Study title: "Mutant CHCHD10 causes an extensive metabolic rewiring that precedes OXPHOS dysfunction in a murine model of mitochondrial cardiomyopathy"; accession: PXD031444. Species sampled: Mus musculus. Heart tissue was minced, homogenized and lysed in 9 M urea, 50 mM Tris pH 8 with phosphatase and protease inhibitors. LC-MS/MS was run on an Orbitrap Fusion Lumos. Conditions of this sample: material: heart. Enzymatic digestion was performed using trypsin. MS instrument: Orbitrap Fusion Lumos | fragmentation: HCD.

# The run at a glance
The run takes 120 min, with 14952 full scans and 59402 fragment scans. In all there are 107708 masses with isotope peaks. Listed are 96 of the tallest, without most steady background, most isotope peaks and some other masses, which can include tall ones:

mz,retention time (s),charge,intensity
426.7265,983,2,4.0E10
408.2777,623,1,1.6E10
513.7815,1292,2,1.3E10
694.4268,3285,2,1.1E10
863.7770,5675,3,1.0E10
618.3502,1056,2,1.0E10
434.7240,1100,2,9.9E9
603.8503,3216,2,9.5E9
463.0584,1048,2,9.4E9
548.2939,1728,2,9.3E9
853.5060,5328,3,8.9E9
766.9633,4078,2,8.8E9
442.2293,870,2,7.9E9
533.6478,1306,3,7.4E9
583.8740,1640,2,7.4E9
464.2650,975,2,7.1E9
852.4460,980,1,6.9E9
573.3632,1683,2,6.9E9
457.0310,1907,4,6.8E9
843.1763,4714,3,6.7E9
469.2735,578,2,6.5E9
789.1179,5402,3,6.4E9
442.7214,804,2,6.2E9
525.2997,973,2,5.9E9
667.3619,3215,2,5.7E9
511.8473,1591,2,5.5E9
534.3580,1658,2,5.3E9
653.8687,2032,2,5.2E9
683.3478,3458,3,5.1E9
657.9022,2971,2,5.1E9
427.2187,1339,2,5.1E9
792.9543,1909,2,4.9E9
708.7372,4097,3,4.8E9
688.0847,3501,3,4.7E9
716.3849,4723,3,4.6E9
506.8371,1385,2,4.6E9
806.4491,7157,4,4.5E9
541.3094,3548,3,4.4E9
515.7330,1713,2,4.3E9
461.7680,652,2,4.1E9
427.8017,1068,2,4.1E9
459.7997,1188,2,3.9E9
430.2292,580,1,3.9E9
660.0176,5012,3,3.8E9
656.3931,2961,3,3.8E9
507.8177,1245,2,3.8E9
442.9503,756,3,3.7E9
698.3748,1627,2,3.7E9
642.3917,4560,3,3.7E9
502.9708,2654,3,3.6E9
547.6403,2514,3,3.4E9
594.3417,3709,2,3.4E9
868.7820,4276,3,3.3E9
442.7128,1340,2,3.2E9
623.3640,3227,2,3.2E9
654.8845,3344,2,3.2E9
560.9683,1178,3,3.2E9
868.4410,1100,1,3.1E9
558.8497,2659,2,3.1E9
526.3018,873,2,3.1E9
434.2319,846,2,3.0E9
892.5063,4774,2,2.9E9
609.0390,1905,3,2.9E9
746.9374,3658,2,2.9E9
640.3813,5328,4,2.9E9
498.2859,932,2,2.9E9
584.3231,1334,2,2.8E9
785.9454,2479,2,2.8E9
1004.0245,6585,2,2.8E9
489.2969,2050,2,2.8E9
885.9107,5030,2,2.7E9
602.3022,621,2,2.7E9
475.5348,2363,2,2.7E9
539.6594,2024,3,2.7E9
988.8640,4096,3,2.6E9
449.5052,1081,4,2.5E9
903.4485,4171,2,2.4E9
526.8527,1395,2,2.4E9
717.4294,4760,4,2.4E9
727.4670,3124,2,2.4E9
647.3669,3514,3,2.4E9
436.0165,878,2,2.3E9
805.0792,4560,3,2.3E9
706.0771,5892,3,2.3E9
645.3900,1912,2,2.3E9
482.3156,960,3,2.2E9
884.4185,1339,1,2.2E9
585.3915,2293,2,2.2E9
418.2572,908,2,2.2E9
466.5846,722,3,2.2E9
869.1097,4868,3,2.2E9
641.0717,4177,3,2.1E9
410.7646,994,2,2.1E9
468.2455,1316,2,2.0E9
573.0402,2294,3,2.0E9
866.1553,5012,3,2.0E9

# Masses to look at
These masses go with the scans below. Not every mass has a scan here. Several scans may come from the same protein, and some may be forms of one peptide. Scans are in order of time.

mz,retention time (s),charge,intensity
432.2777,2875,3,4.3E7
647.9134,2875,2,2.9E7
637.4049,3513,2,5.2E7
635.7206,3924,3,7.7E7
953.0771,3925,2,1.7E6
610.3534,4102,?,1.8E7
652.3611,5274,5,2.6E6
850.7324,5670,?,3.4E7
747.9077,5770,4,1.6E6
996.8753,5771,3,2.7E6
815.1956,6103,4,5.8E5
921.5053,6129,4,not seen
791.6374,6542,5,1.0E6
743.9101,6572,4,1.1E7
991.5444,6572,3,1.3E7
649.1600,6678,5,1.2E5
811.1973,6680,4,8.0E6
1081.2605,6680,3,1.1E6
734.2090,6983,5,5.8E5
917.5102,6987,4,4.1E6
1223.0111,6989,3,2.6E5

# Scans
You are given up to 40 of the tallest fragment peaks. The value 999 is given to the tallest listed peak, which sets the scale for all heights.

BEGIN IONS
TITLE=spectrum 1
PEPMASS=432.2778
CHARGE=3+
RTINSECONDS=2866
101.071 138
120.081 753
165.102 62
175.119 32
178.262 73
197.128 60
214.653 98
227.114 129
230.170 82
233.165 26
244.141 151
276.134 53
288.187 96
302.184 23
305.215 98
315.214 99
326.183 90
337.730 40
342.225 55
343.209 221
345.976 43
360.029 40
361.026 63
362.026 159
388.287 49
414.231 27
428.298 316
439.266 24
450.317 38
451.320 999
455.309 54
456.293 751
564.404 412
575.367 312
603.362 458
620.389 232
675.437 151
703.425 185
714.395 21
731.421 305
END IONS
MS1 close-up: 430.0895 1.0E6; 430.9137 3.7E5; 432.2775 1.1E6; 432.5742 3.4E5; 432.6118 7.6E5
Candidates:
1. SRVIFQLK[+304.2071] - 0.99
From: Myosin-6 (Myh6, Q02566) (or a close relative)
Peak assignments: 101.07 imm Q, 120.08 imm F, 227.11 b2-17, 244.14 b2, 276.13 FQ internal, 302.18 b5(2+), 305.22 tag ion, 315.21 a3, 326.18 b3-17, 343.21 b3, 428.30 a4, 439.27 b4-17, 451.32 y1, 456.29 b4, 564.40 y2, 575.37 a5, 603.36 b5, 675.44 y3-17, 703.43 a6, 714.40 b6-17, 731.42 b6

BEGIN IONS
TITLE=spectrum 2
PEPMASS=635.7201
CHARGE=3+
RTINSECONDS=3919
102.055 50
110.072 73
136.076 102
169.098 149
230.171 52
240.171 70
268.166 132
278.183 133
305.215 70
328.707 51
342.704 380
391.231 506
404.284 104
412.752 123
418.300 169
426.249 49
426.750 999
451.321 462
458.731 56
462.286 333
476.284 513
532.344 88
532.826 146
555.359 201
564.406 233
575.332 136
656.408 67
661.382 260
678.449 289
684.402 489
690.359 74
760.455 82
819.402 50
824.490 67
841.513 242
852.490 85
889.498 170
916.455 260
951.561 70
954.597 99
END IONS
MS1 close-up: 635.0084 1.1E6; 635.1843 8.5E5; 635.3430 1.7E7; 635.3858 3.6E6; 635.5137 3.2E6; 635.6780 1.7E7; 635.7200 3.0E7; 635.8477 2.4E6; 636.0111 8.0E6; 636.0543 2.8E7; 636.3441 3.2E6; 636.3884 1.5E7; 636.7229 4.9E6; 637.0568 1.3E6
Candidates:
1. [+304.2071]-LHEPAVLYNLK[+304.2071] - 0.99
From: Myosin-6 (Myh6, Q02566) (or a close relative)
Peak assignments: 102.06 imm E, 110.07 imm H, 136.08 imm Y, 169.10 PA internal, 268.17 PAV internal, 278.18 b2(2+), 305.22 tag ion, 342.70 b3(2+), 391.23 b4(2+), 418.30 b1, 426.75 b5(2+), 451.32 y1, 476.28 b6(2+), 532.83 b7(2+), 555.36 b2, 564.41 y2, 656.41 a3, 678.45 y3, 684.40 b3, 824.49 y4-17, 841.51 y4, 852.49 b5, 951.56 b6, 954.60 y5

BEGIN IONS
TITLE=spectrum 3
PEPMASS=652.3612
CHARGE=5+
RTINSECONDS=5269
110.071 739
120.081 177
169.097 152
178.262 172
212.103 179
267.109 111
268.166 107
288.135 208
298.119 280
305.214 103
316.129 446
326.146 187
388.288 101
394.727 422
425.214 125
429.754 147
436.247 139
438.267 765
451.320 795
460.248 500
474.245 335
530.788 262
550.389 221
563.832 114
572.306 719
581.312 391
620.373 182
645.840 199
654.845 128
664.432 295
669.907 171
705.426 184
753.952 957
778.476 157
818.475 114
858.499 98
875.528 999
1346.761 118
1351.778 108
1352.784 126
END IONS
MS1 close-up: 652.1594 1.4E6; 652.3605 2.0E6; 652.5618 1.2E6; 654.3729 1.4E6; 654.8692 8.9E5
Candidates:
1. [+304.2071]-IEDM[+15.9949]AMLTFLHEPAVLYNLK[+304.2071]ER - 0.60
2. [+304.2071]-IEDMAM[+15.9949]LTFLHEPAVLYNLK[+304.2071]ER - 0.30
The fragments leave the site open.
From: Myosin-6 (Myh6, Q02566) (or a close relative)
Peak assignments (top candidate): 110.07 imm H, 120.08 imm F, 268.17 PAV internal, 305.21 tag ion, 563.83 y6(2+), 620.37 y7(2+), 669.91 y8(2+), 705.43 y9(2+), 753.95 y10(2+), 818.48 y11(2+)

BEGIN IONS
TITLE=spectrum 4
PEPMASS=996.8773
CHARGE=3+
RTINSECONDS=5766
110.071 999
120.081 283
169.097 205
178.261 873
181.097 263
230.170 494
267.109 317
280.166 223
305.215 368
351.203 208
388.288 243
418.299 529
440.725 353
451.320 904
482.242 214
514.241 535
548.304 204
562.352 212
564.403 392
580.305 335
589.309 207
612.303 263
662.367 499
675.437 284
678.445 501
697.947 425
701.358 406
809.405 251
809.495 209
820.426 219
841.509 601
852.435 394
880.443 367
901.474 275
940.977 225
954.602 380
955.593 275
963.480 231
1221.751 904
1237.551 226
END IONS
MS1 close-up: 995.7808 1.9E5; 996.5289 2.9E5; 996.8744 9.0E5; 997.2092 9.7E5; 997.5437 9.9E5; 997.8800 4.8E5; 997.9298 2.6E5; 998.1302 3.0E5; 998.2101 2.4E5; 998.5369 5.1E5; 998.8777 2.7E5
Against scan 2, this peptide measures about 1083.47 Da heavier. Recurring here: that scan's b1, y1, y2, y3, y4 and y5.
Candidates:
1. [+304.2071]-IEDM[+15.9949]AM[+15.9949]LTFLHEPAVLYNLK[+304.2071] - 0.99
From: Myosin-6 (Myh6, Q02566) (or a close relative)
Peak assignments: 110.07 imm H, 120.08 imm F, 169.10 PA internal, 267.11 HE internal, 305.22 tag ion, 418.30 b1, 451.32 y1, 564.40 y2, 662.37 b3, 678.45 y3, 809.41 b4, 841.51 y4, 880.44 b5, 954.60 y5, 963.48 b6-64, 1221.75 y8

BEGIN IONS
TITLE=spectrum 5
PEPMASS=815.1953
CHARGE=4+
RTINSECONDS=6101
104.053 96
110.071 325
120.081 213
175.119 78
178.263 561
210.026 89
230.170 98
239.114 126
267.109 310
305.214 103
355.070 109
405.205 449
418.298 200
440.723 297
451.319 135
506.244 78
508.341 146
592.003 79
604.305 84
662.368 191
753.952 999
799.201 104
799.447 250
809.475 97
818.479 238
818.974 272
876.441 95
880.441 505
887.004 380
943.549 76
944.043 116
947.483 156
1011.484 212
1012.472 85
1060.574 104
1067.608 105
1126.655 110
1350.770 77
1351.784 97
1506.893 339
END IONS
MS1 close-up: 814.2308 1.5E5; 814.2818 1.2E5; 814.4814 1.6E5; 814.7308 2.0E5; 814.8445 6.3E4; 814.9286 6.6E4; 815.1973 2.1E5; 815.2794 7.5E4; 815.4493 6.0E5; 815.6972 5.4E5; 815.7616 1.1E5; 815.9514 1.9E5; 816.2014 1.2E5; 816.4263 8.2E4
Against scan 4, this peptide measures about 269.14 Da heavier. The peaks in common include that scan's b1, b3 and b5.
Candidates:
1. [+304.2071]-IEDM[+15.9949]AMLTFLHEPAVLYNLK[+304.2071]ER - 0.99
From: Myosin-6 (Myh6, Q02566) (or a close relative)
Peak assignments: 104.05 imm M, 110.07 imm H, 120.08 imm F, 175.12 y1, 239.11 HE-28 internal, 267.11 HE internal, 305.21 tag ion, 418.30 b1, 662.37 b3, 753.95 y10(2+), 799.20 precursor-64(4+), 799.45 precursor-64(4+) isotope, 809.48 y11-18(2+), 818.48 y11(2+), 818.97 y11(2+) isotope, 876.44 b12(2+), 880.44 b5, 887.00 y12(2+), 943.55 y13(2+), 944.04 y13(2+) isotope, 947.48 y21(3+), 1011.48 b6, 1060.57 b7-64, 1067.61 y15(2+), 1126.66 y6, 1506.89 y10

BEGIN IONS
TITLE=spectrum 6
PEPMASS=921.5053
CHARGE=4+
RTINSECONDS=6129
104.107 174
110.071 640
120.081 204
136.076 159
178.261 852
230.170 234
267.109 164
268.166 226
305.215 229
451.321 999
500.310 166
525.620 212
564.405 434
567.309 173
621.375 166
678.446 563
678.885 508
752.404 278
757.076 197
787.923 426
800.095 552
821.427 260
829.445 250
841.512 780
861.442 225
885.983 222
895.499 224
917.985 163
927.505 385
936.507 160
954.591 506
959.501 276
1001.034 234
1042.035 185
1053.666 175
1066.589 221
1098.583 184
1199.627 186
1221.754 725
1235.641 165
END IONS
Relative to scan 4, this peptide measures about 694.38 Da heavier. Shared peaks include that scan's y1, y2, y3, y4, y5 and y8.
Candidates:
1. [+304.2071]-FDK[+304.2071]IEDM[+15.9949]AM[+15.9949]LTFLHEPAVLYNLK[+304.2071] - 0.99
From: Myosin-6 (Myh6, Q02566) (or a close relative)
Peak assignments: 110.07 imm H, 120.08 imm F, 136.08 imm Y, 267.11 HE internal, 268.17 PAV internal, 305.22 tag ion, 451.32 y1, 500.31 b3(2+), 564.41 y2, 567.31 b2, 621.38 b5(2+), 678.45 y3, 678.89 b6(2+), 752.40 b7(2+), 787.92 b8(2+), 821.43 b15(3+), 841.51 y4, 861.44 b9(2+), 917.99 b10(2+), 954.59 y5, 959.50 b11-18(2+), 1042.04 b12(2+), 1053.67 y6, 1098.58 b13(2+), 1221.75 y8

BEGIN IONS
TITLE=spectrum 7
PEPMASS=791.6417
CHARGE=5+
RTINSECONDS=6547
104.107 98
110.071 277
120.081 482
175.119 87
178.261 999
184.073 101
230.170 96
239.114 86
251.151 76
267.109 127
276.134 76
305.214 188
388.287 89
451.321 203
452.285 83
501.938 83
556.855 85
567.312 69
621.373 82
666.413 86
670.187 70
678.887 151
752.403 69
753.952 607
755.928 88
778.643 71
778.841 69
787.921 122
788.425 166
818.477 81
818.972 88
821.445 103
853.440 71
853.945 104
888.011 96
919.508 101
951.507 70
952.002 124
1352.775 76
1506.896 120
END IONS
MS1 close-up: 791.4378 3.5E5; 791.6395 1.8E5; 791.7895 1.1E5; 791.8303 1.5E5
Candidates:
1. [+304.2071]-FDK[+304.2071]IEDM[+15.9949]AMLTFLHEPAVLYNLK[+304.2071]ER isolated at M+2 - 0.90
From: Myosin-6 (Myh6, Q02566) (or a close relative)
Peak assignments: 110.07 imm H, 120.08 imm F, 175.12 y1, 239.11 HE-28 internal, 251.15 LH internal, 267.11 HE internal, 305.21 tag ion, 452.29 b1, 556.86 b4(2+), 567.31 b2, 621.37 b5(2+), 678.89 b6(2+), 752.40 b7(2+), 753.95 y10(2+), 787.92 b8(2+), 788.43 b8(2+) isotope, 818.48 y11(2+), 818.97 y11(2+) isotope, 853.44 b9(2+), 853.95 b9(2+) isotope, 951.51 b11-18(2+), 952.00 b11-17(2+), 1506.90 y10

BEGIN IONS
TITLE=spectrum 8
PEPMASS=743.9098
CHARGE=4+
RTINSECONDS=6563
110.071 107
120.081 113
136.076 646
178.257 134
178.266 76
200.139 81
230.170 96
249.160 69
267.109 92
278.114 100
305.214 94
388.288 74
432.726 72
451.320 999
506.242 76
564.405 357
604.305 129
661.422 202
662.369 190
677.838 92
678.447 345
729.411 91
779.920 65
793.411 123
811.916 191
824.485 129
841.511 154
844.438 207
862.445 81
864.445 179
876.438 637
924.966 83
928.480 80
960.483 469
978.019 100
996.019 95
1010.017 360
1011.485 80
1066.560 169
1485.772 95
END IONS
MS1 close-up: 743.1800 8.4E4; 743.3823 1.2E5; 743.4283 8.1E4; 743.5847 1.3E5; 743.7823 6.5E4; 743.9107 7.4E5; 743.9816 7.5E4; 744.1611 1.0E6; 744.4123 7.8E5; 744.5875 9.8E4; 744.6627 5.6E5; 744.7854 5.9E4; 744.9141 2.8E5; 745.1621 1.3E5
Against scan 4, this peptide measures about 16.00 Da lighter. The peaks in common include that scan's b3, y1, y2, y3 and y4. Shifted by that mass: scan 4's b4 to 793.41, b5 to 864.45.
Candidates:
1. [+304.2071]-IEDMAM[+15.9949]LTFLHEPAVLYNLK[+304.2071] - 0.99
From: Myosin-6 (Myh6, Q02566) (or a close relative)
Peak assignments: 110.07 imm H, 120.08 imm F, 136.08 imm Y, 267.11 HE internal, 278.11 YN internal, 305.21 tag ion, 451.32 y1, 564.41 y2, 661.42 y3-17, 662.37 b3, 678.45 y3, 793.41 b4, 811.92 b11(2+), 824.49 y4-17, 841.51 y4, 864.45 b5, 876.44 b12(2+), 924.97 b13(2+), 960.48 b14(2+), 1010.02 b15(2+), 1011.49 b6, 1066.56 b16(2+), 1485.77 b10

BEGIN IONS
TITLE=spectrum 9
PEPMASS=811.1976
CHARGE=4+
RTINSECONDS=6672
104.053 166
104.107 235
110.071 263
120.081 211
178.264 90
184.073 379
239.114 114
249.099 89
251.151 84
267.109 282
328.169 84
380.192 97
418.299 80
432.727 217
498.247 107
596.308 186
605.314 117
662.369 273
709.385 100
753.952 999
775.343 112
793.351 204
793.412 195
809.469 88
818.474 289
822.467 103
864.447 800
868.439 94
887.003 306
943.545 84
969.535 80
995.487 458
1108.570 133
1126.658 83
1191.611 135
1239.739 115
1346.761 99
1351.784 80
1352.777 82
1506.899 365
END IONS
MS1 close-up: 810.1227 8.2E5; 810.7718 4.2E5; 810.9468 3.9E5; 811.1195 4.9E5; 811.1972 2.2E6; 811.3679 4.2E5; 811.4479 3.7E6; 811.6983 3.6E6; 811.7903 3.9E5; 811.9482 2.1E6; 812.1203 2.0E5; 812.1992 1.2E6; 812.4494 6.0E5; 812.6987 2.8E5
Relative to scan 5, this peptide measures about 15.99 Da lighter. Shared peaks include that scan's b1, b3, y6, y10, y10(2+), y11(2+), y12(2+) and y13(2+). Moved by the same mass, divided by the ion's charge: scan 5's b5 to 864.45, b6 to 995.49, b12(2+) to 868.44.
Candidates:
1. [+304.2071]-IEDMAMLTFLHEPAVLYNLK[+304.2071]ER - 0.99
From: Myosin-6 (Myh6, Q02566) (or a close relative)
Peak assignments: 104.05 imm M, 110.07 imm H, 120.08 imm F, 239.11 HE-28 internal, 249.10 HE-18 internal, 251.15 LH internal, 267.11 HE internal, 380.19 LHE internal, 418.30 b1, 662.37 b3, 753.95 y10(2+), 793.41 b4, 809.47 y11-18(2+), 818.47 y11(2+), 864.45 b5, 868.44 b12(2+), 887.00 y12(2+), 943.55 y13(2+), 995.49 b6, 1108.57 b7, 1126.66 y6, 1191.61 b8-18, 1239.74 y7, 1506.90 y10

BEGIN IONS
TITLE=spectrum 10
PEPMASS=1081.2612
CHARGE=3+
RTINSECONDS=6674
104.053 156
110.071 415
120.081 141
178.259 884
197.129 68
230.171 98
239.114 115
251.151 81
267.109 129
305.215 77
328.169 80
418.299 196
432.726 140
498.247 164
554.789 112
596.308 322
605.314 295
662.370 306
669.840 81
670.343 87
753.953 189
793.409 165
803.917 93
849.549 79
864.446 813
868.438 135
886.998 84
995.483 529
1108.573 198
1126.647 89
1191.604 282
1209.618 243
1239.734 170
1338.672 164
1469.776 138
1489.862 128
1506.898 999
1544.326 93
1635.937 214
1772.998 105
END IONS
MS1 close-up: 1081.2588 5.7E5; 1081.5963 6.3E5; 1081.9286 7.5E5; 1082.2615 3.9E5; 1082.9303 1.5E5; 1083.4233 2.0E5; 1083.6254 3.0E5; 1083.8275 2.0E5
Same neutral mass as scan 9, at another charge and at about the same time. The peaks in common include that scan's b6, b7, b12(2+), y6, y7, y10, y10(2+) and y12(2+).
Candidates:
1. [+304.2071]-IEDMAMLTFLHEPAVLYNLK[+304.2071]ER - 0.99
From: Myosin-6 (Myh6, Q02566) (or a close relative)
Peak assignments: 104.05 imm M, 110.07 imm H, 120.08 imm F, 239.11 HE-28 internal, 251.15 LH internal, 267.11 HE internal, 305.22 tag ion, 418.30 b1, 662.37 b3, 753.95 y10(2+), 793.41 b4, 803.92 b11(2+), 849.55 y4, 864.45 b5, 868.44 b12(2+), 887.00 y12(2+), 995.48 b6, 1108.57 b7, 1126.65 y6, 1191.60 b8-18, 1209.62 b8, 1239.73 y7, 1338.67 b9-18, 1469.78 b10, 1489.86 y10-17, 1506.90 y10, 1635.94 y11, 1773.00 y12

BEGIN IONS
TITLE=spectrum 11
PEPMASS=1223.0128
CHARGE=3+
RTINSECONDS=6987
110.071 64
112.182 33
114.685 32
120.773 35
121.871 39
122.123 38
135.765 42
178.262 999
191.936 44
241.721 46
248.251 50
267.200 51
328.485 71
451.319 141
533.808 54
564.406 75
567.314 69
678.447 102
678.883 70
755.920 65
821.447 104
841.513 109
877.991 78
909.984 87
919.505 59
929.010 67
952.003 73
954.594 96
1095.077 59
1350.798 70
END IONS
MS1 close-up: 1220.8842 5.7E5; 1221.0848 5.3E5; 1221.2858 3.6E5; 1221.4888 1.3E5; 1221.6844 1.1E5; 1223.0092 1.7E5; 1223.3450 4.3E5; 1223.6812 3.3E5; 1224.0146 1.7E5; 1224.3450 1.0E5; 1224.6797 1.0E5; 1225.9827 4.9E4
Candidates:
1. [+304.2071]-FDK[+304.2071]IEDMAM[+15.9949]LTFLHEPAVLYNLK[+304.2071] - 0.45
2. [+304.2071]-FDK[+304.2071]IEDM[+15.9949]AMLTFLHEPAVLYNLK[+304.2071] - 0.45
The fragments leave the site open.
From: Myosin-6 (Myh6, Q02566) (or a close relative)
Peak assignments (top candidate): 110.07 imm H, 451.32 y1, 564.41 y2, 567.31 b2, 678.45 y3, 678.88 b6(2+), 841.51 y4, 909.98 b10(2+), 952.00 b11-17(2+), 954.59 y5, 1350.80 y9

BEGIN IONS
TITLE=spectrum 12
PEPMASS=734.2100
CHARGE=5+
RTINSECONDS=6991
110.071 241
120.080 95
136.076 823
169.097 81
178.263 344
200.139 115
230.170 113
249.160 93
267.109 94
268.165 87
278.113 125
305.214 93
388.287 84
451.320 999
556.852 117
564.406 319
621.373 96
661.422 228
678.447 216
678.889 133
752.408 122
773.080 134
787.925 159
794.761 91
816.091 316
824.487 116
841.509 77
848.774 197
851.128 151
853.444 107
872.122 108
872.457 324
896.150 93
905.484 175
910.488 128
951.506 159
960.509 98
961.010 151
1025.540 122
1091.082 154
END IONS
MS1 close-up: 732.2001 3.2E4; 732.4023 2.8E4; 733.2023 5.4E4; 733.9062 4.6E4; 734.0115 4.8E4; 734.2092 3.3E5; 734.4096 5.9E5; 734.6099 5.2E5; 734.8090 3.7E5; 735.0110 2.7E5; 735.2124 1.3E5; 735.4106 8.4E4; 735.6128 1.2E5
Compared with scan 6, this peptide measures about 15.98 Da lighter. Recurring here: scan 6's b5(2+), b6(2+), b7(2+), b8(2+), y1, y2, y3 and y4. Moved by the same mass, divided by the ion's charge: that scan's b9(2+) to 853.44, b15(3+) to 816.09.
Candidates:
1. [+304.2071]-FDK[+304.2071]IEDM[+15.9949]AMLTFLHEPAVLYNLK[+304.2071] - 0.98
From: Myosin-6 (Myh6, Q02566) (or a close relative)
Peak assignments: 110.07 imm H, 120.08 imm F, 136.08 imm Y, 169.10 PA internal, 267.11 HE internal, 268.17 PAV internal, 278.11 YN internal, 305.21 tag ion, 451.32 y1, 556.85 b4(2+), 564.41 y2, 621.37 b5(2+), 661.42 y3-17, 678.45 y3, 678.89 b6(2+), 752.41 b7(2+), 773.08 b14(3+), 787.93 b8(2+), 816.09 b15(3+), 824.49 y4-17, 841.51 y4, 853.44 b9(2+), 872.12 b17(3+), 872.46 b17(3+) isotope, 951.51 b11-18(2+), 960.51 b11(2+), 961.01 b11(2+) isotope, 1025.54 b12-17(2+)

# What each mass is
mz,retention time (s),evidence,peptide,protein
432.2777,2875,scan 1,SRVIFQLK[+304.2071],Myh6 (or a close relative)
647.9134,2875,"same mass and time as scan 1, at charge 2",SRVIFQLK[+304.2071],Myh6 (or a close relative)
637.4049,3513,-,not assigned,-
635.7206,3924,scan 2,[+304.2071]-LHEPAVLYNLK[+304.2071],Myh6 (or a close relative)
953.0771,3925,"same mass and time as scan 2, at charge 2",[+304.2071]-LHEPAVLYNLK[+304.2071],Myh6 (or a close relative)
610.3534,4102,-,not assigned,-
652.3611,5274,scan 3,[+304.2071]-IEDM[+15.9949]AMLTFLHEPAVLYNLK[+304.2071]ER (site uncertain),Myh6 (or a close relative)
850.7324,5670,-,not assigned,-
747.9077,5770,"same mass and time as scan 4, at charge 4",[+304.2071]-IEDM[+15.9949]AM[+15.9949]LTFLHEPAVLYNLK[+304.2071],Myh6 (or a close relative)
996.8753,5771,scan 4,[+304.2071]-IEDM[+15.9949]AM[+15.9949]LTFLHEPAVLYNLK[+304.2071],Myh6 (or a close relative)
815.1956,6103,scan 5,[+304.2071]-IEDM[+15.9949]AMLTFLHEPAVLYNLK[+304.2071]ER,Myh6 (or a close relative)
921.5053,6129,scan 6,[+304.2071]-FDK[+304.2071]IEDM[+15.9949]AM[+15.9949]LTFLHEPAVLYNLK[+304.2071],Myh6 (or a close relative)
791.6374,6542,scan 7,[+304.2071]-FDK[+304.2071]IEDM[+15.9949]AMLTFLHEPAVLYNLK[+304.2071]ER isolated at M+2,Myh6 (or a close relative)
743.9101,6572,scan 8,[+304.2071]-IEDMAM[+15.9949]LTFLHEPAVLYNLK[+304.2071],Myh6 (or a close relative)
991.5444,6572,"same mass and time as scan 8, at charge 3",[+304.2071]-IEDMAM[+15.9949]LTFLHEPAVLYNLK[+304.2071],Myh6 (or a close relative)
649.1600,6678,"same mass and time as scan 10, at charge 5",[+304.2071]-IEDMAMLTFLHEPAVLYNLK[+304.2071]ER,Myh6 (or a close relative)
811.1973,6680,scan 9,[+304.2071]-IEDMAMLTFLHEPAVLYNLK[+304.2071]ER,Myh6 (or a close relative)
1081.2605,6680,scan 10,[+304.2071]-IEDMAMLTFLHEPAVLYNLK[+304.2071]ER,Myh6 (or a close relative)
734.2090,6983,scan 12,[+304.2071]-FDK[+304.2071]IEDM[+15.9949]AMLTFLHEPAVLYNLK[+304.2071],Myh6 (or a close relative)
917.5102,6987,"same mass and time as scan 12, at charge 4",[+304.2071]-FDK[+304.2071]IEDM[+15.9949]AMLTFLHEPAVLYNLK[+304.2071],Myh6 (or a close relative)
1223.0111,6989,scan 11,[+304.2071]-FDK[+304.2071]IEDMAM[+15.9949]LTFLHEPAVLYNLK[+304.2071] (site uncertain),Myh6 (or a close relative)

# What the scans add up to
- Scans 1, 2, 3, 4, 5, 6, 7, 8, 9, 10, 11 and 12: 6 peptides of Myosin-6 (Myh6, Q02566). These scans cover residues 84-108 and 272-279 of its 1938 residues. Each could also come from a close relative.